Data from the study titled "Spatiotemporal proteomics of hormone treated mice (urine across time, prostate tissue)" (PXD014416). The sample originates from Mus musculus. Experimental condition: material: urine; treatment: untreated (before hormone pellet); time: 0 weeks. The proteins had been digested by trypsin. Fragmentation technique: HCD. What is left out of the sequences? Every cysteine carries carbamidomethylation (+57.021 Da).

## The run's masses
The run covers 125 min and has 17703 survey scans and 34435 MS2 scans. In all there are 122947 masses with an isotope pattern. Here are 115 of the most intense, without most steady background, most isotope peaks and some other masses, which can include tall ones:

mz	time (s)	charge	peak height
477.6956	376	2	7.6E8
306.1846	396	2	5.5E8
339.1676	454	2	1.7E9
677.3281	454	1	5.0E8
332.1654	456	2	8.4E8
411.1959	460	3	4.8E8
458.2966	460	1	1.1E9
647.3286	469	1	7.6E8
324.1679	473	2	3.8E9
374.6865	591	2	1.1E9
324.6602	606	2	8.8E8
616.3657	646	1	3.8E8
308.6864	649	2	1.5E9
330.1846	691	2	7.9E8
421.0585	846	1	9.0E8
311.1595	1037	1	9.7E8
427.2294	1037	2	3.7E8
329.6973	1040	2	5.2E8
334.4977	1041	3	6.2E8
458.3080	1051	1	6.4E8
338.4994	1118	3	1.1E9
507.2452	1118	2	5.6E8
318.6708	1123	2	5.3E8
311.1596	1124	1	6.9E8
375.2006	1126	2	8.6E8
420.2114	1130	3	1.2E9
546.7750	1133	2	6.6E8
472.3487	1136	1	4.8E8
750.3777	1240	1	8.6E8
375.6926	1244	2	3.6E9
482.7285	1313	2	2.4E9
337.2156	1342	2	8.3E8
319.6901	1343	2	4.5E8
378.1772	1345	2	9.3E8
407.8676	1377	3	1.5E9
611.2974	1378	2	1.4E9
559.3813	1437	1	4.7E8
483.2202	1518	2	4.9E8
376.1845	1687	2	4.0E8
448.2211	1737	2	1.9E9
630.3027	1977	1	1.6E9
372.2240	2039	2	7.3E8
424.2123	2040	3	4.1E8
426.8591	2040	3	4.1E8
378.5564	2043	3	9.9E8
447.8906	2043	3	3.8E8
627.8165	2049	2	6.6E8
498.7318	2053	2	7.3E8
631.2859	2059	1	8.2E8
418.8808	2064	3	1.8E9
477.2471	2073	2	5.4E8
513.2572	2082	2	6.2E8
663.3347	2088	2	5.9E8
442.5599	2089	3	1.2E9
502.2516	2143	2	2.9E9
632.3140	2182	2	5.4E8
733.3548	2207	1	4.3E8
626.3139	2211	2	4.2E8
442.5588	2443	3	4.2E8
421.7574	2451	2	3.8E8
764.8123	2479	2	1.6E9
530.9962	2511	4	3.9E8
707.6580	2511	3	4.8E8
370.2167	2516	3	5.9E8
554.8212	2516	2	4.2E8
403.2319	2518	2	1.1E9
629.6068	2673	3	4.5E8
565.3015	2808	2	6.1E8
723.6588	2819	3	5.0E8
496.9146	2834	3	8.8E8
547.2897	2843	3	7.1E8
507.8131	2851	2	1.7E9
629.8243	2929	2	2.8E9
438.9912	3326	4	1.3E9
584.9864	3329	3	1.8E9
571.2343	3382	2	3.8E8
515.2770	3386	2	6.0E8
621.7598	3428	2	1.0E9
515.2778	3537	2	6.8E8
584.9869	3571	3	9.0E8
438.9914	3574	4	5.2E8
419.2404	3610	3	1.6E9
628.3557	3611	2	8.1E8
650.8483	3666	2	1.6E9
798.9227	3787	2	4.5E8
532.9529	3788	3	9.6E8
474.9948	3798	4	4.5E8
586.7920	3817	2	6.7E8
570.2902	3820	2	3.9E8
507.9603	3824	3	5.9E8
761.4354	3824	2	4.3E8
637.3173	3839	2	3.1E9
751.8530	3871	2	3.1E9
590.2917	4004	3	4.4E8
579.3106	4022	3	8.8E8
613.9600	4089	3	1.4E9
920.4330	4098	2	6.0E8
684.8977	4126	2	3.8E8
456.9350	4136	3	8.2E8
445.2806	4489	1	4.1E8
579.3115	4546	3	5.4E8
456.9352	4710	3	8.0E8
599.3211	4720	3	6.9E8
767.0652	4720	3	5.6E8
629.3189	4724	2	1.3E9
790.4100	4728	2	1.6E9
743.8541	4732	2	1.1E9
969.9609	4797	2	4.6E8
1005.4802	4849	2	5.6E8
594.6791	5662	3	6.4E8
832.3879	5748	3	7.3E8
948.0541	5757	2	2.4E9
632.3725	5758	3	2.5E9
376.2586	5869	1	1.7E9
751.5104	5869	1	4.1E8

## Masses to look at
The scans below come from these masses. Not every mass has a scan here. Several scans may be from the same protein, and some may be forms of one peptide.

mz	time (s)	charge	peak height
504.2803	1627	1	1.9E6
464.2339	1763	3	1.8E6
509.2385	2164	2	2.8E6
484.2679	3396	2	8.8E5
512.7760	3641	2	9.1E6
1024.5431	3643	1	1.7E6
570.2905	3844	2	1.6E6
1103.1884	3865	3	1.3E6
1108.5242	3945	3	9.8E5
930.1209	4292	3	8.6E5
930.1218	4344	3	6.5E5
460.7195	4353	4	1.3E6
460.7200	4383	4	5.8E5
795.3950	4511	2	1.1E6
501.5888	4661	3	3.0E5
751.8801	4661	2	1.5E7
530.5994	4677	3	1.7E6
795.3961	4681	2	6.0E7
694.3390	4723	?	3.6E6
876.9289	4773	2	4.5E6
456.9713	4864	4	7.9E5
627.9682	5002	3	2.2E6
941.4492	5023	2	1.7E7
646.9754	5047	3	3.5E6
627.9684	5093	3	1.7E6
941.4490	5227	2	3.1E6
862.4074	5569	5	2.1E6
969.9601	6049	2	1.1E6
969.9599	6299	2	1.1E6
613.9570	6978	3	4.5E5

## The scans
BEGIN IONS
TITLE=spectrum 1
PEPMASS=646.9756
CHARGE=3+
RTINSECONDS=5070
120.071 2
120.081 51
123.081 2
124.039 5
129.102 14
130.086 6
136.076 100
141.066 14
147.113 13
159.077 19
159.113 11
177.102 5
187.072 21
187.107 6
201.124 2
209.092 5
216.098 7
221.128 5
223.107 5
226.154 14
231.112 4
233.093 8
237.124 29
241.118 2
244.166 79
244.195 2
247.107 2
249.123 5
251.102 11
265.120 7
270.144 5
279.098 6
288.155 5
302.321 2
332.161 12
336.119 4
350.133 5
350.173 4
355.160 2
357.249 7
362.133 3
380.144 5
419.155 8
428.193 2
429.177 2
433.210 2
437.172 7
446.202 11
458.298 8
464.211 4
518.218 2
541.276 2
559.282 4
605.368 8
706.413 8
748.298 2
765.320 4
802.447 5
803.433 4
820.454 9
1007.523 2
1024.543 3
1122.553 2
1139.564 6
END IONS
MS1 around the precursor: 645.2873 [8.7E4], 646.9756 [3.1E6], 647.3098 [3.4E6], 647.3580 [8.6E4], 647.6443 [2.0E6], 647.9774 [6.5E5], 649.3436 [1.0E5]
Candidate: GEYSVTYDGFNTFTIPK, 99%
Protein: Major urinary protein 11 (Mup11, P04938) (or a close relative)
Identified fragments:
y(1)	147.113
y(2)	244.166
y(3)	357.249
y(4)	458.298
y(5)	605.368
y(6)	706.413
y(7)	820.454
y(9)	1024.543
y(10)	1139.564
b(2)	187.072
b(3)	350.133
b(4)	437.172
y(1)-H2O	129.102
y(1)-NH3	130.086
y(2)-H2O	226.154
y(7)-H2O	802.447
y(7)-NH3	803.433
y(9)-NH3	1007.523
y(10)-NH3	1122.553
b(4)-H2O	419.155
b(5)-H2O	518.218
a(2)	159.077
internal SV-CO	159.113
internal SV	187.107
internal VT	201.124
internal NT	216.098
internal TF-CO	221.128
internal YS-CO	223.107
internal TF-H2O	231.112
internal YS-H2O	233.093
internal TY-CO	237.124
internal TY-H2O	247.107
internal TF	249.123
internal YS	251.102
internal TY	265.120
internal SVT-H2O	270.144
internal YD	279.098
internal SVT	288.155
internal YSV-H2O	332.161
internal YDG	336.119
internal YSV	350.173
internal EYS-H2O	362.133
internal EYS	380.144
internal NTFT	464.211
Imm-F	120.081
Imm-Y	136.076

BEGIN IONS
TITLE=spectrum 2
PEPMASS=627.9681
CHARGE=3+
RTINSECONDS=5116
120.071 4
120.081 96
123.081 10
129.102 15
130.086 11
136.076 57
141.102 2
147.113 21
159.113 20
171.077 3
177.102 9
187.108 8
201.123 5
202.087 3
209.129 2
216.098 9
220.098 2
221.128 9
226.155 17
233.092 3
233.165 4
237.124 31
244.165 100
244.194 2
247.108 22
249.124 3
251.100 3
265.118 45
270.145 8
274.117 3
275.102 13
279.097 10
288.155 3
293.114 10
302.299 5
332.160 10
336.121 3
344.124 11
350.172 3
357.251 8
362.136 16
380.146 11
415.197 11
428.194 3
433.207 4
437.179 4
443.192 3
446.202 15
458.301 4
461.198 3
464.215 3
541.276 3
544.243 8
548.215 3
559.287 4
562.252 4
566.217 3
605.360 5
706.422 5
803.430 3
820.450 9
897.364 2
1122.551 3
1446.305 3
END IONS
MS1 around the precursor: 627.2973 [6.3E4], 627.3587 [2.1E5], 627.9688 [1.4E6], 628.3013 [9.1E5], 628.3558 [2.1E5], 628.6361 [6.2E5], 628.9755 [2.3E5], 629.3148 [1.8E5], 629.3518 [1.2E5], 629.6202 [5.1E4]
Against scan 1, the neutral mass is about 57.02 Da lighter. The peaks in common include scan 1's y(1), y(2), y(3), y(4), y(5), y(6) and y(7). Shifted by that mass: that scan's b(3) to 293.114 (b(2) here), b(4) to 380.146 (b(3) here).
Candidate: EYSVTYDGFNTFTIPK, 99%
Protein: Major urinary protein 11 (Mup11, P04938) (or a close relative)
Identified fragments:
y(1)	147.113
y(2)	244.165
y(3)	357.251
y(4)	458.301
y(5)	605.360
y(6)	706.422
y(7)	820.450
b(2)	293.114
b(3)	380.146
y(1)-H2O	129.102
y(1)-NH3	130.086
y(2)-H2O	226.155
y(7)-NH3	803.430
y(10)-NH3	1122.551
b(2)-H2O	275.102
b(3)-H2O	362.136
b(4)-H2O	461.198
b(5)-H2O	562.252
b(8)-H2O	897.364
a(2)	265.118
internal SV-CO	159.113
internal SV	187.108
internal VT	201.123
internal NT	216.098
internal TF-CO	221.128
internal TF	249.124
internal SVT-H2O	270.145
internal YD	279.097
internal SVT	288.155
internal YSV-H2O	332.160
internal YDG	336.121
internal YSV	350.172
internal NTFT	464.215
Imm-F	120.081
Imm-Y	136.076

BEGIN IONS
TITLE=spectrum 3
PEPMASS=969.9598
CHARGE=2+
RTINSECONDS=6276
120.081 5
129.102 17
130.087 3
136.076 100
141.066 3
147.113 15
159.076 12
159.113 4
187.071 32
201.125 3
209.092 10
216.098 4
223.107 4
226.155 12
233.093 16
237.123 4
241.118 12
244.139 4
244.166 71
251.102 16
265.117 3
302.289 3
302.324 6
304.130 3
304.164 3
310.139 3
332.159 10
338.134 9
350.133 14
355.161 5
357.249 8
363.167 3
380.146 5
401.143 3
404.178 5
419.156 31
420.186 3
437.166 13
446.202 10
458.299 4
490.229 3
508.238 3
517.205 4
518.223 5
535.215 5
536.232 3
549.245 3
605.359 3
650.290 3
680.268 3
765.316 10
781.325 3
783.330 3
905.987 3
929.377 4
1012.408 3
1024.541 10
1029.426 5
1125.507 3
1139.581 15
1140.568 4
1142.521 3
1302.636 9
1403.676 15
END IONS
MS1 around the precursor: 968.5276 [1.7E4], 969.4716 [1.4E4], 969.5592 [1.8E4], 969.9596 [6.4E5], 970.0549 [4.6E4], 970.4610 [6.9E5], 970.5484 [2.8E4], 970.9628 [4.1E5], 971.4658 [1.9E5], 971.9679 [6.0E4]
Same neutral mass as scan 1, at another charge, but 20 min later. Recurring here: scan 1's b(4), y(1), y(2), y(3), y(4), y(5), y(9) and y(10).
Candidate: GEYSVTYDGFNTFTIPK, 99%
Protein: Major urinary protein 11 (Mup11, P04938) (or a close relative)
Identified fragments:
y(1)	147.113
y(2)	244.166
y(3)	357.249
y(4)	458.299
y(5)	605.359
y(9)	1024.541
y(10)	1139.581
y(11)	1302.636
y(12)	1403.676
b(2)	187.071
b(3)	350.133
b(4)	437.166
b(5)	536.232
y(1)-H2O	129.102
y(1)-NH3	130.087
y(2)-H2O	226.155
b(4)-H2O	419.156
b(5)-H2O	518.223
a(2)	159.076
a(5)	508.238
internal VT	201.125
internal NT	216.098
internal YS-CO	223.107
internal YS-H2O	233.093
internal TY-CO	237.123
internal YS	251.102
internal TY	265.117
internal FNT	363.167
internal EYS	380.146
internal GFNT	420.186
Imm-F	120.081
Imm-Y	136.076

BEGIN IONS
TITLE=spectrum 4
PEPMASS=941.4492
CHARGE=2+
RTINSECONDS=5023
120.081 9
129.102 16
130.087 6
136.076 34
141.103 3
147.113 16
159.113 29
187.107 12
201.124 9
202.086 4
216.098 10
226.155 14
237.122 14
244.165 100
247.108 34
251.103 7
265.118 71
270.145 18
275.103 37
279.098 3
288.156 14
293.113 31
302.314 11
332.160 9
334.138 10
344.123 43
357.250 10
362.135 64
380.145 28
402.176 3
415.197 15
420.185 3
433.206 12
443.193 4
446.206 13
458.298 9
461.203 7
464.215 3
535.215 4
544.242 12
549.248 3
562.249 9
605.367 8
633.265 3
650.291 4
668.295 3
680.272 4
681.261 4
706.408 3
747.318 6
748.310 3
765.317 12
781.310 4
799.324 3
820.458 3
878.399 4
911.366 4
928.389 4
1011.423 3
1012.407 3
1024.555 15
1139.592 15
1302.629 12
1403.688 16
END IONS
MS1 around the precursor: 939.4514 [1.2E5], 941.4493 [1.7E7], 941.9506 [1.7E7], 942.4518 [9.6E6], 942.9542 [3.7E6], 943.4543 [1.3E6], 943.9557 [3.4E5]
The same neutral mass as scan 2, in a different charge state, but 2 min earlier. Shared peaks include scan 2's b(3), y(1), y(2), y(3), y(4), y(5), y(6) and y(7).
Candidate: EYSVTYDGFNTFTIPK, 99%
Protein: Major urinary protein 11 (Mup11, P04938) (or a close relative)
Identified fragments:
y(1)	147.113
y(2)	244.165
y(3)	357.250
y(4)	458.298
y(5)	605.367
y(6)	706.408
y(7)	820.458
y(9)	1024.555
y(11)	1302.629
y(12)	1403.688
b(2)	293.113
b(3)	380.145
y(1)-H2O	129.102
y(1)-NH3	130.087
y(2)-H2O	226.155
b(2)-H2O	275.103
b(3)-H2O	362.135
b(4)-H2O	461.203
b(5)-H2O	562.249
a(2)	265.118
internal SV-CO	159.113
internal SV	187.107
internal VT	201.124
internal NT	216.098
internal YS	251.103
internal SVT-H2O	270.145
internal YD	279.098
internal SVT	288.156
internal GFNT	420.185
internal NTFT	464.215
Imm-F	120.081
Imm-Y	136.076

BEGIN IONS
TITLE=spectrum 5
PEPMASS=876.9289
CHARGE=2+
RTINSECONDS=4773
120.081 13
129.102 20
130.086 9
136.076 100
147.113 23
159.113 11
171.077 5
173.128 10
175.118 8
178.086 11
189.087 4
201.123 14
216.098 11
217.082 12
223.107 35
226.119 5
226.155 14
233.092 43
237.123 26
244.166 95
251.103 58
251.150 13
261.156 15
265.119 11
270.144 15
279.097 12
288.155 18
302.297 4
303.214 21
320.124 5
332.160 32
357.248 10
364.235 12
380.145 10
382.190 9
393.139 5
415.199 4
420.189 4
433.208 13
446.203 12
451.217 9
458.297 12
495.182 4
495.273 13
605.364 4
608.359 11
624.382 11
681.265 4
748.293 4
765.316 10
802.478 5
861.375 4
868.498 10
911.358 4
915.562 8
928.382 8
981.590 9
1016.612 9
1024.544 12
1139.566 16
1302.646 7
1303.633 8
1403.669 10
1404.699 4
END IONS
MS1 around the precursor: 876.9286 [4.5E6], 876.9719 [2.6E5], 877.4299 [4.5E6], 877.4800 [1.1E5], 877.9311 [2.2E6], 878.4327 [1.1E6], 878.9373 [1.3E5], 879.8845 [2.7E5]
Relative to scan 2, this peptide measures about 129.04 Da lighter. The peaks in common include that scan's y(1), y(2), y(3), y(4) and y(5). Moved by the same mass: that scan's b(3) to 251.103 (b(2) here).
Candidate: YSVTYDGFNTFTIPK, 99%
Protein: Major urinary protein 11 (Mup11, P04938) (or a close relative)
Identified fragments:
y(1)	147.113
y(2)	244.166
y(3)	357.248
y(4)	458.297
y(5)	605.364
y(9)	1024.544
y(10)	1139.566
y(11)	1302.646
y(12)	1403.669
b(2)	251.103
b(4)	451.217
y(1)-H2O	129.102
y(1)-NH3	130.086
y(2)-H2O	226.155
b(2)-H2O	233.092
b(3)-H2O	332.160
b(4)-H2O	433.208
a(2)	223.107
internal VT-CO	173.128
internal VT	201.123
internal NT	216.098
internal TY-CO	237.123
internal TY	265.119
internal SVT-H2O	270.144
internal YD	279.097
internal SVT	288.155
internal DGF	320.124
internal TYD	380.145
internal GFNT	420.189
Imm-F	120.081
Imm-Y	136.076

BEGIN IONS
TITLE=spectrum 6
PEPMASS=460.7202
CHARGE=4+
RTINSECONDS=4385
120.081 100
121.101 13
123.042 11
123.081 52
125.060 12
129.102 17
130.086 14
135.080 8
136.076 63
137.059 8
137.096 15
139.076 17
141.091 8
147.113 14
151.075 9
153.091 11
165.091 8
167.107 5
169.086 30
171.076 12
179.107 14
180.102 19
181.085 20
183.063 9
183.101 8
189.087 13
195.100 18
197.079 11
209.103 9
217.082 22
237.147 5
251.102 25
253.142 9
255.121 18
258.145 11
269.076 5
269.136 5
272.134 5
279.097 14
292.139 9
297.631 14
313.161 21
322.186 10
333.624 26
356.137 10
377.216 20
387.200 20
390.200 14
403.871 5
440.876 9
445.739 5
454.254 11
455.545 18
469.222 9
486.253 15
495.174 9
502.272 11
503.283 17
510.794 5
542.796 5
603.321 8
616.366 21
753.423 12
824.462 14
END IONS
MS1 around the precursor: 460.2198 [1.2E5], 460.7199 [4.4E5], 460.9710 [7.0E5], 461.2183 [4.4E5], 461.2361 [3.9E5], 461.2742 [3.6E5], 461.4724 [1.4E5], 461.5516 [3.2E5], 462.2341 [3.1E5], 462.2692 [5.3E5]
Candidate: TDYDNFLM[Oxidation]AHLINEK, 99%
Protein: Major urinary protein 11 (Mup11, P04938) (or a close relative)
Identified fragments:
y(1)	147.113
y(3)	390.200
y(4)	503.283
y(5)	616.366
y(6)	753.423
y(6)++	377.216
y(7)	824.462
y(8)++	486.253
y(9)++	542.796
b(2)	217.082
b(4)	495.174
y(1)-H2O	129.102
y(1)-NH3	130.086
y(2)-H2O	258.145
y(8)-CH4SO++	454.254
y(9)-CH4SO++	510.794
a(2)	189.087
internal AHL	322.186
internal M[Oxidation]AH	356.137
internal LM[Oxidation]AH	469.222
Imm-F	120.081
Imm-Y	136.076

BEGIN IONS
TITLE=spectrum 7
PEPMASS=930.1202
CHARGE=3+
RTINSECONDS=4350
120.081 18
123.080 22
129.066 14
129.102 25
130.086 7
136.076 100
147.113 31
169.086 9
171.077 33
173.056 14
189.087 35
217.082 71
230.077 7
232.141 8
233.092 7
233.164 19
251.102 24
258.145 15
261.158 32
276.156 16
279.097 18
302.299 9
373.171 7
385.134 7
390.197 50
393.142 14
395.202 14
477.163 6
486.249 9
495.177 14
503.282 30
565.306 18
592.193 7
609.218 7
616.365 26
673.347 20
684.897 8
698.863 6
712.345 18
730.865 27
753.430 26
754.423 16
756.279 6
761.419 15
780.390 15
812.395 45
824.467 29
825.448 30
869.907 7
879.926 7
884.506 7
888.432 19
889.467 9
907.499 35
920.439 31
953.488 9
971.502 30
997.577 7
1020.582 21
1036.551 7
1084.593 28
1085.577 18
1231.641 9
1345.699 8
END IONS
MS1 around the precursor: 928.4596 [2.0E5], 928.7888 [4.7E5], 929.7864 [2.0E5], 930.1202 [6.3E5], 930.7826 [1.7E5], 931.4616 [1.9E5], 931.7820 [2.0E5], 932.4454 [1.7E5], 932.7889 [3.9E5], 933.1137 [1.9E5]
Compared with scan 6, the neutral mass is about 948.49 Da heavier. Recurring here: that scan's y(1), y(3), y(4), y(5), y(6), y(7) and y(8)++.
Candidate: FNTFTIPKTDYDNFLM[Oxidation]AHLINEK, 90%
Protein: Major urinary protein 11 (Mup11, P04938) (or a close relative)
Identified fragments:
y(1)	147.113
y(2)	276.156
y(3)	390.197
y(4)	503.282
y(5)	616.365
y(6)	753.430
y(7)	824.467
y(8)	971.502
y(8)++	486.249
y(9)	1084.593
y(10)	1231.641
y(11)	1345.699
y(11)++	673.347
y(12)++	730.865
y(13)++	812.395
y(14)++	869.907
y(15)++	920.439
y(1)-H2O	129.102
y(1)-NH3	130.086
y(2)-H2O	258.145
y(3)-NH3	373.171
y(8)-CH4SO	907.499
y(8)-H2O	953.488
y(9)-CH4SO	1020.582
y(12)-CH4SO++	698.863
y(15)-CH4SO++	888.432
internal TD-CO	189.087
internal TD	217.082
internal DN	230.077
internal FL-CO	233.164
internal DY-CO	251.102
internal FL	261.158
internal DY	279.097
internal YDN	393.142
Imm-F	120.081
Imm-Y	136.076

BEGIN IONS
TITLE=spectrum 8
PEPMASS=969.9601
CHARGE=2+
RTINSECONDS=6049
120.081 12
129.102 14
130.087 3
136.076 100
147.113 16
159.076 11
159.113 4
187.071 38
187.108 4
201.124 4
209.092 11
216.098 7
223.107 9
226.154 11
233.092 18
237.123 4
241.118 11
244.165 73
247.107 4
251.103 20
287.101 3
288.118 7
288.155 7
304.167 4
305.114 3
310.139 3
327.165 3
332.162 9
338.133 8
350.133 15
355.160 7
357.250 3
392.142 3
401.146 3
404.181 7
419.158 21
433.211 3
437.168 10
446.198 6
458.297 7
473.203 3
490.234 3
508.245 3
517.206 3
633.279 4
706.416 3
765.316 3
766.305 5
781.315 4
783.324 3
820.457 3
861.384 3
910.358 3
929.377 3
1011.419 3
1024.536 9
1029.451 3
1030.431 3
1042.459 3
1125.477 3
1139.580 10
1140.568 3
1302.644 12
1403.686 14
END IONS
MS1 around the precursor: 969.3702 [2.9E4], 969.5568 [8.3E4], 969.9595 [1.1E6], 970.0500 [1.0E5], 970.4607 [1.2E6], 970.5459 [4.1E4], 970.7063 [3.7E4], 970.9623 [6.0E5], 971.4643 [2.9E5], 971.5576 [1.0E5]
Same precursor as scan 3, but 4 min earlier. The peaks in common include scan 3's y(1), y(2), y(3), y(4), y(9), y(10), y(11) and y(12).
Candidate: GEYSVTYDGFNTFTIPK, 99%
Protein: Major urinary protein 11 (Mup11, P04938) (or a close relative)
Identified fragments:
y(1)	147.113
y(2)	244.165
y(3)	357.250
y(4)	458.297
y(6)	706.416
y(7)	820.457
y(9)	1024.536
y(10)	1139.580
y(11)	1302.644
y(12)	1403.686
b(2)	187.071
b(3)	350.133
b(4)	437.168
y(1)-H2O	129.102
y(1)-NH3	130.087
y(2)-H2O	226.154
b(4)-H2O	419.158
a(2)	159.076
internal SV-CO	159.113
internal SV	187.108
internal VT	201.124
internal NT	216.098
internal YS-CO	223.107
internal YS-H2O	233.092
internal YS	251.103
internal SVT	288.155
Imm-F	120.081
Imm-Y	136.076

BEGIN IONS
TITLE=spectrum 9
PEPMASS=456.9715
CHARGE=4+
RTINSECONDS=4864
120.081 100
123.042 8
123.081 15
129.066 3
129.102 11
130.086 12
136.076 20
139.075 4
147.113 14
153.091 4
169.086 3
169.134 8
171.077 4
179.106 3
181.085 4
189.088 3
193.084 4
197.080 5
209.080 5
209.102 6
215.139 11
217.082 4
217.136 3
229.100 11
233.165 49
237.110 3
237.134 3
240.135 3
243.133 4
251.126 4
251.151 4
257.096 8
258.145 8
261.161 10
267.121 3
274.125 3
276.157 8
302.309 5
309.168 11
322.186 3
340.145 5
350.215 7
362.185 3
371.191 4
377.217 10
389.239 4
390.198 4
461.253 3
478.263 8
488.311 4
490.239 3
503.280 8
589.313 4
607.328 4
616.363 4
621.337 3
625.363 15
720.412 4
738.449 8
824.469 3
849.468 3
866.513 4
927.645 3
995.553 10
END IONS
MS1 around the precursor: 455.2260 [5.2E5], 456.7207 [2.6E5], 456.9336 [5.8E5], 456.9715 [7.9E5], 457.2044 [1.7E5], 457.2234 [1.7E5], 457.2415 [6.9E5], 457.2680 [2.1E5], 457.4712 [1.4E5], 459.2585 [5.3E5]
Candidate: TDYDNFLMAHLINEK isolated at M+1, 99%
Protein: Major urinary protein 11 (Mup11, P04938) (or a close relative)
Identified fragments:
y(1)	147.113
y(2)	276.157
y(3)	390.198
y(4)	503.280
y(5)	616.363
y(6)++	377.217
y(7)	824.469
y(8)++	478.263
b(2)	217.082
y(1)-H2O	129.102
y(1)-NH3	130.086
y(2)-H2O	258.145
a(2)	189.088
internal AHL	322.186
internal MAH	340.145
Imm-F	120.081
Imm-Y	136.076

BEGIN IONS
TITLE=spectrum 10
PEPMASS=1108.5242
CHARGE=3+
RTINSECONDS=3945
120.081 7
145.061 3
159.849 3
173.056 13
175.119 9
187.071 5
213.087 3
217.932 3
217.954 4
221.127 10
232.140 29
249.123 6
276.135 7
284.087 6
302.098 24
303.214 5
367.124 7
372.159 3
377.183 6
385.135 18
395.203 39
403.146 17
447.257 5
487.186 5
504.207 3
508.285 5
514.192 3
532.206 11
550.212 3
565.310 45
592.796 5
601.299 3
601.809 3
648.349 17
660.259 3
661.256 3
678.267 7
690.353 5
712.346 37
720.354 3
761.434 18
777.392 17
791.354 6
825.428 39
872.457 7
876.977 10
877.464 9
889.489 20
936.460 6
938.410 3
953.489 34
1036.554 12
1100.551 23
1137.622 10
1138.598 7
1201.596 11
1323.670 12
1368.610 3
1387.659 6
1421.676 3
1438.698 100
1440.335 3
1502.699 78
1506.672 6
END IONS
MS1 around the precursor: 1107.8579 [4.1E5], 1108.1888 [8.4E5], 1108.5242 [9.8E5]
Candidate: TDYDNFLM[Oxidation]AHLINEKDGETFQLM[Oxidation]GLYGR, 90%
Protein: Major urinary protein 11 (Mup11, P04938) (or a close relative)
Identified fragments:
y(1)	175.119
y(2)	232.140
y(3)	395.203
y(4)	508.285
y(5)	565.310
y(6)	712.346
y(7)	825.428
y(8)	953.489
y(9)	1100.551
y(10)	1201.596
y(10)++	601.299
y(12)	1387.659
y(13)	1502.699
y(6)-CH4SO	648.349
y(7)-CH4SO	761.434
y(8)-CH4SO	889.489
y(8)-NH3	936.460
y(9)-CH4SO	1036.554
y(10)-NH3++	592.796
y(12)-CH4SO	1323.670
y(13)-CH4SO	1438.698
internal DG-CO	145.061
internal DG	173.056
internal GE	187.071
internal TF-CO	221.127
internal TF	249.123
internal FQ	276.135
internal DGE-H2O	284.087
internal DGE	302.098
internal TFQ	377.183
internal DGET	403.146
Imm-F	120.081

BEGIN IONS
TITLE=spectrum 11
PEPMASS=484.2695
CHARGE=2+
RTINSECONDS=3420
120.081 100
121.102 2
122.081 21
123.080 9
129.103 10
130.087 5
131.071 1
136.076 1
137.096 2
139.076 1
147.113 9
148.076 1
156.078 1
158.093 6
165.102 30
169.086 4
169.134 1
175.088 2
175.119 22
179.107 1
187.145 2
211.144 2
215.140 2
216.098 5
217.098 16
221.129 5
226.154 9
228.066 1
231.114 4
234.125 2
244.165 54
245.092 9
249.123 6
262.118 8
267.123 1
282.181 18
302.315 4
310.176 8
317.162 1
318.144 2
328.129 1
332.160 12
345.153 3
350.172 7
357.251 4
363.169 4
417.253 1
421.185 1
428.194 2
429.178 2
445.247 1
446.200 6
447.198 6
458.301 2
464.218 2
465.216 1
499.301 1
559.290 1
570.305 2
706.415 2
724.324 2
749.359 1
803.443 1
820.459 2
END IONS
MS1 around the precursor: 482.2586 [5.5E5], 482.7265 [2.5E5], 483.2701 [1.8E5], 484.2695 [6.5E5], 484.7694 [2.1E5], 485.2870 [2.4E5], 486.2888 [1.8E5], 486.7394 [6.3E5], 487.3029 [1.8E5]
Relative to scan 5, this peptide measures about 785.32 Da lighter. Recurring here: scan 5's y(1), y(2), y(3) and y(4).
Candidate: FNTFTIPK, 90%
Protein: Major urinary protein 11 (Mup11, P04938) (or a close relative)
Identified fragments:
y(1)	147.113
y(2)	244.165
y(3)	357.251
y(4)	458.301
y(6)	706.415
y(7)	820.459
b(2)	262.118
b(3)	363.169
y(1)-H2O	129.103
y(1)-NH3	130.087
y(2)-H2O	226.154
y(7)-NH3	803.443
b(2)-NH3	245.092
b(3)-H2O	345.153
a(2)	234.125
internal TI-CO	187.145
internal IP	211.144
internal TI	215.140
internal NT	216.098
internal TF-CO	221.129
internal TF-H2O	231.114
internal TF	249.123
internal TFT-H2O	332.160
internal TFT	350.172
internal NTFT	464.218
Imm-F	120.081

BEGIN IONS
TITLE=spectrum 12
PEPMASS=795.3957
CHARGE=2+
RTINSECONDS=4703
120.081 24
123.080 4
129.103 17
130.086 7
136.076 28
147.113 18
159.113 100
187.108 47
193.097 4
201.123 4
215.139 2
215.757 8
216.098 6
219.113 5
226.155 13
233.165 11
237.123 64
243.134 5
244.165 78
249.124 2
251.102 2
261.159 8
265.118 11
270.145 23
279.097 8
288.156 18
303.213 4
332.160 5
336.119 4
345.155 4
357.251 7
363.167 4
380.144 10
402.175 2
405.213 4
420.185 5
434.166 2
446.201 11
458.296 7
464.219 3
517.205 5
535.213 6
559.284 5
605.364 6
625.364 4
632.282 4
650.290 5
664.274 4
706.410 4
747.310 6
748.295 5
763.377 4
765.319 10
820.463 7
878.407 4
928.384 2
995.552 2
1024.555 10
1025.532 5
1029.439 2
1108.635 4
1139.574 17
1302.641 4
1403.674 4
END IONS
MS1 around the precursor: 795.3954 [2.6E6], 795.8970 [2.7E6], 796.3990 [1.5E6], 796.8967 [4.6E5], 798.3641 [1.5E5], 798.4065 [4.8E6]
Compared with scan 5, this peptide measures about 163.07 Da lighter. Shared peaks include scan 5's y(2), y(3), y(4), y(5), y(9), y(10), y(11) and y(12). Shifted by that mass: that scan's b(4) to 288.156 (b(3) here).
Candidate: SVTYDGFNTFTIPK, 99%
Protein: Major urinary protein 11 (Mup11, P04938) (or a close relative)
Identified fragments:
y(1)	147.113
y(2)	244.165
y(3)	357.251
y(4)	458.296
y(5)	605.364
y(6)	706.410
y(7)	820.463
y(9)	1024.555
y(10)	1139.574
y(11)	1302.641
y(12)	1403.674
b(2)	187.108
b(3)	288.156
y(1)-H2O	129.103
y(1)-NH3	130.086
y(2)-H2O	226.155
b(3)-H2O	270.145
a(2)	159.113
internal VT	201.123
internal TI	215.139
internal NT	216.098
internal TY-CO	237.123
internal TF	249.124
internal YD-CO	251.102
internal TY	265.118
internal YD	279.097
internal YDG	336.119
internal FNT-H2O	345.155
internal FNT	363.167
internal TYD	380.144
internal GFNT	420.185
internal DGFN	434.166
Imm-F	120.081
Imm-Y	136.076

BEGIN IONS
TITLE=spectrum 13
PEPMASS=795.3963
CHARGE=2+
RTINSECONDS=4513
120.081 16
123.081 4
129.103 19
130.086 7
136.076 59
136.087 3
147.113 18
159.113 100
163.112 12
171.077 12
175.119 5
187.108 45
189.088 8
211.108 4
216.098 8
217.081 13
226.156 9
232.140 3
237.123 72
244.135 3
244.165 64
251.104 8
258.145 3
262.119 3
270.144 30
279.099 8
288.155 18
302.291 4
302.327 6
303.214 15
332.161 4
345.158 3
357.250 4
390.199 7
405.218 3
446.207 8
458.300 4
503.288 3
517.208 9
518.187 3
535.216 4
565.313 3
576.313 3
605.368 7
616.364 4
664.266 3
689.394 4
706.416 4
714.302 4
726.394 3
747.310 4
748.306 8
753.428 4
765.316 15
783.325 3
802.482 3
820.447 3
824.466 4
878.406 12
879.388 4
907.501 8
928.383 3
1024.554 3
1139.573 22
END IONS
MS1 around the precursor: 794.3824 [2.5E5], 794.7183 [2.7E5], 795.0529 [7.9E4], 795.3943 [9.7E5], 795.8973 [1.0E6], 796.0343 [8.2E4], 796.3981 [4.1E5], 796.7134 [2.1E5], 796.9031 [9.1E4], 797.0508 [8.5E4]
Same precursor as scan 12, but 3 min earlier. The peaks in common include that scan's y(2), y(3), y(4), y(5), y(6), y(7), y(9) and y(10).
Candidate: SVTYDGFNTFTIPK, 99%
Protein: Major urinary protein 11 (Mup11, P04938) (or a close relative)
Identified fragments:
y(1)	147.113
y(2)	244.165
y(3)	357.250
y(4)	458.300
y(5)	605.368
y(6)	706.416
y(7)	820.447
y(9)	1024.554
y(10)	1139.573
b(2)	187.108
b(3)	288.155
y(1)-H2O	129.103
y(1)-NH3	130.086
y(2)-H2O	226.156
y(6)-NH3	689.394
b(3)-H2O	270.144
a(2)	159.113
internal NT	216.098
internal YD-CO	251.104
internal FN	262.119
internal YD	279.099
Imm-F	120.081
Imm-Y	136.076

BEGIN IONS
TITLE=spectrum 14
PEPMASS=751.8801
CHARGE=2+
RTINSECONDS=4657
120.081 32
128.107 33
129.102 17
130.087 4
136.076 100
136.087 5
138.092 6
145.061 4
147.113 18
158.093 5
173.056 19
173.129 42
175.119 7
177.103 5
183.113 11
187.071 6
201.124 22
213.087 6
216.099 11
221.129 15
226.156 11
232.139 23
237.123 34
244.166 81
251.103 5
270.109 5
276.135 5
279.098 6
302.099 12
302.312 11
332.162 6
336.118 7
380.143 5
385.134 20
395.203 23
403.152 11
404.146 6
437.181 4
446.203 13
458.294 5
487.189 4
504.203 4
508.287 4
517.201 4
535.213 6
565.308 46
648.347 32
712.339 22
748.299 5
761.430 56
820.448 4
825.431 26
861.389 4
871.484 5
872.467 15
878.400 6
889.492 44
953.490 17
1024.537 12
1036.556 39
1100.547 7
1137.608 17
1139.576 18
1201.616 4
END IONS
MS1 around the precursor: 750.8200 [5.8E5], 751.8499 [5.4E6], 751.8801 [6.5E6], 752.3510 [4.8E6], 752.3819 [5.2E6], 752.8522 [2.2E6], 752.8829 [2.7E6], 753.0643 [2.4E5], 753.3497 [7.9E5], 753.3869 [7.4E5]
Relative to scan 12, this peptide measures about 87.03 Da lighter. The peaks in common include that scan's y(1), y(2), y(4), y(7), y(9) and y(10). Shifted by that mass: scan 12's b(3) to 201.124 (b(2) here).
Candidate: VTYDGFNTFTIPK, 99%
Protein: Major urinary protein 11 (Mup11, P04938) (or a close relative)
Identified fragments:
y(1)	147.113
y(2)	244.166
y(4)	458.294
y(7)	820.448
y(9)	1024.537
y(10)	1139.576
b(2)	201.124
y(1)-H2O	129.102
y(1)-NH3	130.087
y(2)-H2O	226.156
b(2)-H2O	183.113
a(2)	173.129
internal YDG	336.118
internal TYD	380.143
Imm-F	120.081
Imm-Y	136.076

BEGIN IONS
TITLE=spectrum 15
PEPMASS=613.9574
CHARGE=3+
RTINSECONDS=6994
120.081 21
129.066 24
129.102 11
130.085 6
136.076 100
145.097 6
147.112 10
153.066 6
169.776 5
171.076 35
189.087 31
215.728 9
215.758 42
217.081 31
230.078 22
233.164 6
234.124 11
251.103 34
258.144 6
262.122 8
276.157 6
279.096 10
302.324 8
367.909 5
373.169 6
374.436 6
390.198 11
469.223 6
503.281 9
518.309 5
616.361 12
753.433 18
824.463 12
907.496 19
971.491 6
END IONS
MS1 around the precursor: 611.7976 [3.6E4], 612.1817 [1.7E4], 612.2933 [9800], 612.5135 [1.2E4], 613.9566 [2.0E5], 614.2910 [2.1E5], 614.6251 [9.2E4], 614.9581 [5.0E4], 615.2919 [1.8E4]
Same neutral mass as scan 6, at another charge, but 43 min later. Shared peaks include that scan's b(2), y(1), y(3), y(4), y(5), y(6) and y(7).
Candidate: TDYDNFLM[Oxidation]AHLINEK, 99%
Protein: Major urinary protein 11 (Mup11, P04938) (or a close relative)
Identified fragments:
y(1)	147.112
y(2)	276.157
y(3)	390.198
y(4)	503.281
y(5)	616.361
y(6)	753.433
y(7)	824.463
y(8)	971.491
b(2)	217.081
y(1)-H2O	129.102
y(1)-NH3	130.085
y(2)-H2O	258.144
y(3)-NH3	373.169
y(8)-CH4SO	907.496
a(2)	189.087
internal DN	230.078
internal DY-CO	251.103
internal DY	279.096
internal LM[Oxidation]AH	469.223
Imm-F	120.081
Imm-Y	136.076

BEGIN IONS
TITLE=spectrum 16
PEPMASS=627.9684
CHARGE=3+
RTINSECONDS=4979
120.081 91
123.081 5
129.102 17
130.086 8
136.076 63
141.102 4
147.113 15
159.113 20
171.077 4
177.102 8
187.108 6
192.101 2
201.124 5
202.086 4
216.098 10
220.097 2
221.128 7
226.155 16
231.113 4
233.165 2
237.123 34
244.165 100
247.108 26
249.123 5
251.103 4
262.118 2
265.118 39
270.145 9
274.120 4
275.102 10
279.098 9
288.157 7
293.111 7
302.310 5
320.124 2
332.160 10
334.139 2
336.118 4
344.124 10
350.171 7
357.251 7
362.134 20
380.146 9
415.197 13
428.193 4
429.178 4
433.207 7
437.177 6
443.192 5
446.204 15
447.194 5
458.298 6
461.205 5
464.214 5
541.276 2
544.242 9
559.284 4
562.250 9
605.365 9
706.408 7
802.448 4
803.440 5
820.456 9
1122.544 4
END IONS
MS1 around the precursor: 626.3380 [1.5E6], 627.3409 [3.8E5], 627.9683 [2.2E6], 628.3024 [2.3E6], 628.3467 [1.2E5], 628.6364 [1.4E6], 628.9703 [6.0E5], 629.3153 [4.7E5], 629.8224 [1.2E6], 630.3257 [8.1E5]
The same neutral mass as scan 4, in a different charge state. The peaks in common include that scan's b(3), y(1), y(2), y(3), y(4), y(5), y(6) and y(7).
Candidate: EYSVTYDGFNTFTIPK, 99%
Protein: Major urinary protein 11 (Mup11, P04938) (or a close relative)
Identified fragments:
y(1)	147.113
y(2)	244.165
y(3)	357.251
y(4)	458.298
y(5)	605.365
y(6)	706.408
y(7)	820.456
b(2)	293.111
b(3)	380.146
y(1)-H2O	129.102
y(1)-NH3	130.086
y(2)-H2O	226.155
y(7)-H2O	802.448
y(10)-NH3	1122.544
b(2)-H2O	275.102
b(3)-H2O	362.134
b(4)-H2O	461.205
b(5)-H2O	562.250
a(2)	265.118
internal SV-CO	159.113
internal SV	187.108
internal VT	201.124
internal NT	216.098
internal TF-CO	221.128
internal TF-H2O	231.113
internal TF	249.123
internal YS	251.103
internal FN	262.118
internal SVT-H2O	270.145
internal YD	279.098
internal SVT	288.157
internal DGF	320.124
internal YSV-H2O	332.160
internal YDG	336.118
internal YSV	350.171
internal NTFT	464.214
Imm-F	120.081
Imm-Y	136.076

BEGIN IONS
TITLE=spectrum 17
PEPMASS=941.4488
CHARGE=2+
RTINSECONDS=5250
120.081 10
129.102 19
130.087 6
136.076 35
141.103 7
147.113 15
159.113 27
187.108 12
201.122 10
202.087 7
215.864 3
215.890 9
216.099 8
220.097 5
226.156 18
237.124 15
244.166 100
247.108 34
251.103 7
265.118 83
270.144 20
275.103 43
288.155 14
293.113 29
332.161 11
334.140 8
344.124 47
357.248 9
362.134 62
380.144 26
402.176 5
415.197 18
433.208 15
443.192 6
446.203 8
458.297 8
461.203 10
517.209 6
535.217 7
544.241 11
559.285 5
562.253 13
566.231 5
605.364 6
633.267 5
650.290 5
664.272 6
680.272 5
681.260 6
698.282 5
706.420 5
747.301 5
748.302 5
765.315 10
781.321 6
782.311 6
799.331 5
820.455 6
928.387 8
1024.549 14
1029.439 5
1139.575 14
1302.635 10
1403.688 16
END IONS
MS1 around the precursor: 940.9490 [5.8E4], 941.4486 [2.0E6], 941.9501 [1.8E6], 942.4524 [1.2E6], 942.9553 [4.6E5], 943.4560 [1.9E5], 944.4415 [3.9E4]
Same neutral mass as scan 16, in a different charge state, but 5 min later. The peaks in common include that scan's b(3), y(1), y(2), y(3), y(4), y(5), y(6) and y(7).
Candidate: EYSVTYDGFNTFTIPK, 99%
Protein: Major urinary protein 11 (Mup11, P04938) (or a close relative)
Identified fragments:
y(1)	147.113
y(2)	244.166
y(3)	357.248
y(4)	458.297
y(5)	605.364
y(6)	706.420
y(7)	820.455
y(9)	1024.549
y(10)	1139.575
y(11)	1302.635
y(12)	1403.688
b(2)	293.113
b(3)	380.144
y(1)-H2O	129.102
y(1)-NH3	130.087
y(2)-H2O	226.156
b(2)-H2O	275.103
b(3)-H2O	362.134
b(4)-H2O	461.203
b(5)-H2O	562.253
a(2)	265.118
internal SV-CO	159.113
internal SV	187.108
internal VT	201.122
internal NT	216.099
internal YS	251.103
internal SVT-H2O	270.144
internal SVT	288.155
Imm-F	120.081
Imm-Y	136.076

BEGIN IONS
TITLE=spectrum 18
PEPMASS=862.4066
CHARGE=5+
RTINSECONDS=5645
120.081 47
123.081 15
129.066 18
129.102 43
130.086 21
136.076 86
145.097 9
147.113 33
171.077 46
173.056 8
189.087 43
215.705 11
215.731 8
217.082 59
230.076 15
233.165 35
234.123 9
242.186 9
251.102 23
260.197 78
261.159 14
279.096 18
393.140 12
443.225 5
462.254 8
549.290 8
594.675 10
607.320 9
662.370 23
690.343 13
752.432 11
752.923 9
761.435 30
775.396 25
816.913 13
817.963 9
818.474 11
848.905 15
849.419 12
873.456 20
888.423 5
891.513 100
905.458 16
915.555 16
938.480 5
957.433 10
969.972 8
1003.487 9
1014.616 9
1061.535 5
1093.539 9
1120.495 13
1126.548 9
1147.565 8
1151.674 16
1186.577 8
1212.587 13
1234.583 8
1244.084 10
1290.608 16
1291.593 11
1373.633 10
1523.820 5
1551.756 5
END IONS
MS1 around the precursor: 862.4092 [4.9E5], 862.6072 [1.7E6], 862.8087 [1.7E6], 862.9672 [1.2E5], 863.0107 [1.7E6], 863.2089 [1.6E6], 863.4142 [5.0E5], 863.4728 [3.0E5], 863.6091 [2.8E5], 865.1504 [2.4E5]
Candidate: TDYDNFLM[Oxidation]AHLINEKDGETFQLM[Oxidation]GLYGREPDLSSDIK, 90%
Protein: Major urinary protein 11 (Mup11, P04938) (or a close relative)
Identified fragments:
y(1)	147.113
y(2)	260.197
y(4)	462.254
y(5)	549.290
y(6)	662.370
y(9)	1003.487
y(12)++	690.343
y(14)++	775.396
y(15)++	848.905
y(16)++	905.458
y(19)++	1093.539
y(21)++	1186.577
y(22)++	1244.084
b(2)	217.082
y(1)-H2O	129.102
y(1)-NH3	130.086
y(2)-H2O	242.186
y(15)-CH4SO++	816.913
y(16)-CH4SO++	873.456
a(2)	189.087
internal DG	173.056
internal DN	230.076
internal FL-CO	233.165
internal DY-CO	251.102
internal FL	261.159
internal DY	279.096
internal YDN	393.140
Imm-F	120.081
Imm-Y	136.076

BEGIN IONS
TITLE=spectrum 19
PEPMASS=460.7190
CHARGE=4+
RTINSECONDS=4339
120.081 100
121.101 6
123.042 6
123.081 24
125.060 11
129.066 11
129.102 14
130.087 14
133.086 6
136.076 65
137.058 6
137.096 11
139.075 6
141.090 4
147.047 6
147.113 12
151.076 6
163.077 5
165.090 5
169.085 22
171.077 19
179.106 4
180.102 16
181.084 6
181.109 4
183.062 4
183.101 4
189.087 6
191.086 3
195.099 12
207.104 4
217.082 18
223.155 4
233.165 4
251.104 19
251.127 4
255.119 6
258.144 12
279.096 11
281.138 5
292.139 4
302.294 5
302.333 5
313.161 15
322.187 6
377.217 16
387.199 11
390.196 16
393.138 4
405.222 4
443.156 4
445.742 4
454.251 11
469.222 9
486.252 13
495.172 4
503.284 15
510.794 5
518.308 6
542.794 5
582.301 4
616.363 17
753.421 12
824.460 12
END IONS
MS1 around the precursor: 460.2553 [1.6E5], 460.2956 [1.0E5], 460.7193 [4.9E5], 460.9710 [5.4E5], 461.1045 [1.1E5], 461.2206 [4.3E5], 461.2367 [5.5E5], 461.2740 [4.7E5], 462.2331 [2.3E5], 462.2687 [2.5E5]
The same neutral mass as scan 15, in a different charge state, but 44 min earlier. Recurring here: that scan's b(2), y(1), y(3), y(4), y(5), y(6) and y(7).
Candidate: TDYDNFLM[Oxidation]AHLINEK, 99%
Protein: Major urinary protein 11 (Mup11, P04938) (or a close relative)
Identified fragments:
y(1)	147.113
y(3)	390.196
y(4)	503.284
y(5)	616.363
y(6)	753.421
y(6)++	377.217
y(7)	824.460
y(8)++	486.252
y(9)++	542.794
b(2)	217.082
b(4)	495.172
y(1)-H2O	129.102
y(1)-NH3	130.087
y(2)-H2O	258.144
y(8)-CH4SO++	454.251
y(9)-CH4SO++	510.794
a(2)	189.087
internal DY-CO	251.104
internal DY	279.096
internal AHL	322.187
internal YDN	393.138
internal LM[Oxidation]AH	469.222
Imm-F	120.081
Imm-Y	136.076

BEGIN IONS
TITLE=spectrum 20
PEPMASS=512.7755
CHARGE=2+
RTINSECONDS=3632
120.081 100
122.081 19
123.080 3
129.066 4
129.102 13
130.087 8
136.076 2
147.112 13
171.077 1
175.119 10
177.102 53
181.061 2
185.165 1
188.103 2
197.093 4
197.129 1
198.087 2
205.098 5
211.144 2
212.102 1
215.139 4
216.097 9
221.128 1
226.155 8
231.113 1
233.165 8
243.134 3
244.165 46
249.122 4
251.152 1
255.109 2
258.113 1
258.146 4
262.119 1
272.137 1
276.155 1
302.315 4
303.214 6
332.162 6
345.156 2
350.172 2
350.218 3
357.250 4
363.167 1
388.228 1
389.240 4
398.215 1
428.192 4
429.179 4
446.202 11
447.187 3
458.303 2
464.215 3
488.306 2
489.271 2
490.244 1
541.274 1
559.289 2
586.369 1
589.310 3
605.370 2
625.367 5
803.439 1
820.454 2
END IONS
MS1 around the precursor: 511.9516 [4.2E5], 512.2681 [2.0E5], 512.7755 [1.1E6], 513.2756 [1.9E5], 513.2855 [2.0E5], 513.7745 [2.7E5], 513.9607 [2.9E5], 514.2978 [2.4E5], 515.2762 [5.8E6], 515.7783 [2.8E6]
Against scan 11, this peptide measures about 57.01 Da heavier. The peaks in common include that scan's y(1), y(2), y(3), y(4) and y(7).
Candidate: GFNTFTIPK, 99%
Protein: Major urinary protein 11 (Mup11, P04938) (or a close relative)
Identified fragments:
y(1)	147.112
y(2)	244.165
y(3)	357.250
y(4)	458.303
y(5)	605.370
y(7)	820.454
b(2)	205.098
y(1)-H2O	129.102
y(1)-NH3	130.087
y(2)-H2O	226.155
y(7)-NH3	803.439
a(2)	177.102
internal NT-CO	188.103
internal TI-H2O	197.129
internal NT-H2O	198.087
internal IP	211.144
internal TI	215.139
internal NT	216.097
internal TF-CO	221.128
internal TF-H2O	231.113
internal TF	249.122
internal FN	262.119
internal TFT-H2O	332.162
internal FNT-H2O	345.156
internal TFT	350.172
internal FNT	363.167
internal NTFT	464.215
Imm-F	120.081

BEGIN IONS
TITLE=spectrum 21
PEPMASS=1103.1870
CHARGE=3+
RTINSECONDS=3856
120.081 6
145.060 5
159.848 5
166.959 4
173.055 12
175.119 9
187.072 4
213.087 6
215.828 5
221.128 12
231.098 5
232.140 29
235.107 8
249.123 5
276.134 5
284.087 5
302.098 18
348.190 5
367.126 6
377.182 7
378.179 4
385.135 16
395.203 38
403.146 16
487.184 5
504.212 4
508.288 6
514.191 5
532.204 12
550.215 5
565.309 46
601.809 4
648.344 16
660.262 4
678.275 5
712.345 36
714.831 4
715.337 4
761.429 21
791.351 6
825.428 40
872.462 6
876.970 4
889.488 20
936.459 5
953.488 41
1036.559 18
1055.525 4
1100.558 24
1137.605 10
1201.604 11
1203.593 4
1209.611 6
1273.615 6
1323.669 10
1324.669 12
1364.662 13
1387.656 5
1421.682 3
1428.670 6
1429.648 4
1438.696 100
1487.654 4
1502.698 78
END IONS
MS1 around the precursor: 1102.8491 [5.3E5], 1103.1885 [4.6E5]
Compared with scan 10, the neutral mass is about 16.01 Da lighter. The peaks in common include that scan's y(5), y(6), y(7), y(8), y(9), y(10), y(12) and y(13).
Candidate: TDYDNFLMAHLINEKDGETFQLM[Oxidation]GLYGR, 90%
Protein: Major urinary protein 11 (Mup11, P04938) (or a close relative)
Identified fragments:
y(1)	175.119
y(2)	232.140
y(3)	395.203
y(4)	508.288
y(5)	565.309
y(6)	712.345
y(7)	825.428
y(8)	953.488
y(9)	1100.558
y(10)	1201.604
y(12)	1387.656
y(13)	1502.698
y(3)-NH3	378.179
y(6)-CH4SO	648.344
y(7)-CH4SO	761.429
y(8)-CH4SO	889.488
y(8)-NH3	936.459
y(9)-CH4SO	1036.559
y(10)-CH4SO	1137.605
y(12)-CH4SO	1323.669
y(13)-CH4SO	1438.696
internal DG-CO	145.060
internal DG	173.055
internal GE	187.072
internal ET-H2O	213.087
internal TF-CO	221.128
internal ET	231.098
internal TF	249.123
internal FQ	276.134
internal DGE-H2O	284.087
internal DGE	302.098
internal TFQ	377.182
internal DGET	403.146
Imm-F	120.081
y(12)-CH4SO iso1	1324.669

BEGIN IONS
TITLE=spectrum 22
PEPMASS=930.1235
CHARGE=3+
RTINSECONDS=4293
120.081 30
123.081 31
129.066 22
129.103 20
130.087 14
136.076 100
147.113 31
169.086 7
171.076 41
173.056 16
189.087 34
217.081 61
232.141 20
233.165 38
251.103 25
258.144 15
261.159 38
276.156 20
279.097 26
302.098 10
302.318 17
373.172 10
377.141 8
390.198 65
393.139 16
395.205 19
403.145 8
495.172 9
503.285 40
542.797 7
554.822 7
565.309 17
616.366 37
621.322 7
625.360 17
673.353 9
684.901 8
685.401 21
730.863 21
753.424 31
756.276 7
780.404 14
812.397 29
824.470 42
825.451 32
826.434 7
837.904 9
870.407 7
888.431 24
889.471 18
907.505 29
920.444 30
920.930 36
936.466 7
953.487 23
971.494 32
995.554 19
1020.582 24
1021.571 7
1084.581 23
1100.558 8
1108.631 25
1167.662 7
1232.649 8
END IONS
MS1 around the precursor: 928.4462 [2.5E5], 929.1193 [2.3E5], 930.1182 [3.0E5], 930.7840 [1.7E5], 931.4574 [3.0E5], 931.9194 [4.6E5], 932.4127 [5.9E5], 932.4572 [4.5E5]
The same precursor as scan 7. The peaks in common include that scan's y(6), y(7), y(8), y(9), y(11)++, y(12)++, y(13)++ and y(15)++.
Candidate: FNTFTIPKTDYDNFLM[Oxidation]AHLINEK, 99%
Protein: Major urinary protein 11 (Mup11, P04938) (or a close relative)
Identified fragments:
y(1)	147.113
y(2)	276.156
y(3)	390.198
y(4)	503.285
y(5)	616.366
y(6)	753.424
y(7)	824.470
y(8)	971.494
y(9)	1084.581
y(9)++	542.797
y(11)++	673.353
y(12)++	730.863
y(13)++	812.397
y(15)++	920.444
y(1)-H2O	129.103
y(1)-NH3	130.087
y(2)-H2O	258.144
y(3)-NH3	373.172
y(8)-CH4SO	907.505
y(8)-H2O	953.487
y(9)-CH4SO	1020.582
y(15)-CH4SO++	888.431
internal TD-CO	189.087
internal TD	217.081
internal FL-CO	233.165
internal DY-CO	251.103
internal FL	261.159
internal DY	279.097
internal YDN	393.139
internal TDYD	495.172
Imm-F	120.081
Imm-Y	136.076

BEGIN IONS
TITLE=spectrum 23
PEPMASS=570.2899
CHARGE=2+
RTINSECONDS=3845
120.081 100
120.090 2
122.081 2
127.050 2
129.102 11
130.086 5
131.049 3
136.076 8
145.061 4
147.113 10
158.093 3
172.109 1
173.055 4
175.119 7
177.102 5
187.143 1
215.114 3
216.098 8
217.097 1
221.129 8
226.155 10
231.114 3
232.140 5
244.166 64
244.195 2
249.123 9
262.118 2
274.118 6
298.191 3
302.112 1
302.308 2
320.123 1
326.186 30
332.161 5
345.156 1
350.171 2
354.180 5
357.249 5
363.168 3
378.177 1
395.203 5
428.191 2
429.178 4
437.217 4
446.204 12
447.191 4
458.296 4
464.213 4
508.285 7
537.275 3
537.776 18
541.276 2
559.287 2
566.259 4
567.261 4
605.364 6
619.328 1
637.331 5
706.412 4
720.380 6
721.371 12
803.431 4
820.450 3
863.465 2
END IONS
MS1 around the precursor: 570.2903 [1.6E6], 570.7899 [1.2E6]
Relative to scan 20, the neutral mass is about 115.03 Da heavier. Shared peaks include that scan's y(1), y(2), y(3), y(4), y(5) and y(7). Shifted by that mass: that scan's b(2) to 320.123 (b(3) here).
Candidate: DGFNTFTIPK, 99%
Protein: Major urinary protein 11 (Mup11, P04938) (or a close relative)
Identified fragments:
y(1)	147.113
y(2)	244.166
y(3)	357.249
y(4)	458.296
y(5)	605.364
y(6)	706.412
y(7)	820.450
b(2)	173.055
b(3)	320.123
y(1)-H2O	129.102
y(1)-NH3	130.086
y(2)-H2O	226.155
y(7)-NH3	803.431
b(3)-H2O	302.112
a(2)	145.061
internal NT	216.098
internal TF-CO	221.129
internal TF-H2O	231.114
internal TF	249.123
internal FN	262.118
internal TFT-H2O	332.161
internal FNT-H2O	345.156
internal TFT	350.171
internal FNT	363.168
internal NTFT	464.213
Imm-F	120.081

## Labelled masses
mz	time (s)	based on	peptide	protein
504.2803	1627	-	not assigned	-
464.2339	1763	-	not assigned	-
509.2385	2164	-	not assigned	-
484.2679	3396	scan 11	FNTFTIPK	Mup11 (or a close relative)
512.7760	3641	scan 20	GFNTFTIPK	Mup11 (or a close relative)
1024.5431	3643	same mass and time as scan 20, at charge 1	GFNTFTIPK	Mup11 (or a close relative)
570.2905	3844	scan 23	DGFNTFTIPK	Mup11 (or a close relative)
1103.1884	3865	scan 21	TDYDNFLMAHLINEKDGETFQLM[Oxidation]GLYGR	Mup11 (or a close relative)
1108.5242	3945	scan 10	TDYDNFLM[Oxidation]AHLINEKDGETFQLM[Oxidation]GLYGR	Mup11 (or a close relative)
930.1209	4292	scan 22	FNTFTIPKTDYDNFLM[Oxidation]AHLINEK	Mup11 (or a close relative)
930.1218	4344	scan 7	FNTFTIPKTDYDNFLM[Oxidation]AHLINEK	Mup11 (or a close relative)
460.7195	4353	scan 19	TDYDNFLM[Oxidation]AHLINEK	Mup11 (or a close relative)
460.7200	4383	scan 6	TDYDNFLM[Oxidation]AHLINEK	Mup11 (or a close relative)
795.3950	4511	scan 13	SVTYDGFNTFTIPK	Mup11 (or a close relative)
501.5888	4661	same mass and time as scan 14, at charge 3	VTYDGFNTFTIPK	Mup11 (or a close relative)
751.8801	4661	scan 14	VTYDGFNTFTIPK	Mup11 (or a close relative)
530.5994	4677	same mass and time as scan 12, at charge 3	SVTYDGFNTFTIPK	Mup11 (or a close relative)
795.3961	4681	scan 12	SVTYDGFNTFTIPK	Mup11 (or a close relative)
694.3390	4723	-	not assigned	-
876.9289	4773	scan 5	YSVTYDGFNTFTIPK	Mup11 (or a close relative)
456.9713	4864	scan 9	TDYDNFLMAHLINEK isolated at M+1	Mup11 (or a close relative)
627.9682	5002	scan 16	EYSVTYDGFNTFTIPK	Mup11 (or a close relative)
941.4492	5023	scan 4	EYSVTYDGFNTFTIPK	Mup11 (or a close relative)
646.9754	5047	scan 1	GEYSVTYDGFNTFTIPK	Mup11 (or a close relative)
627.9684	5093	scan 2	EYSVTYDGFNTFTIPK	Mup11 (or a close relative)
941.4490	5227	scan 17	EYSVTYDGFNTFTIPK	Mup11 (or a close relative)
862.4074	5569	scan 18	TDYDNFLM[Oxidation]AHLINEKDGETFQLM[Oxidation]GLYGREPDLSSDIK	Mup11 (or a close relative)
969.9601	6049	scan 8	GEYSVTYDGFNTFTIPK	Mup11 (or a close relative)
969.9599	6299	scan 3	GEYSVTYDGFNTFTIPK	Mup11 (or a close relative)
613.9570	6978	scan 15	TDYDNFLM[Oxidation]AHLINEK	Mup11 (or a close relative)

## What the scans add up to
- Scans 1, 2, 3, 4, 5, 6, 7, 8, 9, 10, 11, 12, 13, 14, 15, 16, 17, 18, 19, 20, 21, 22 and 23: 12 peptides of Major urinary protein 11 (Mup11, P04938). These scans cover residues 97-150 of its 181 residues. Each could also come from a close relative.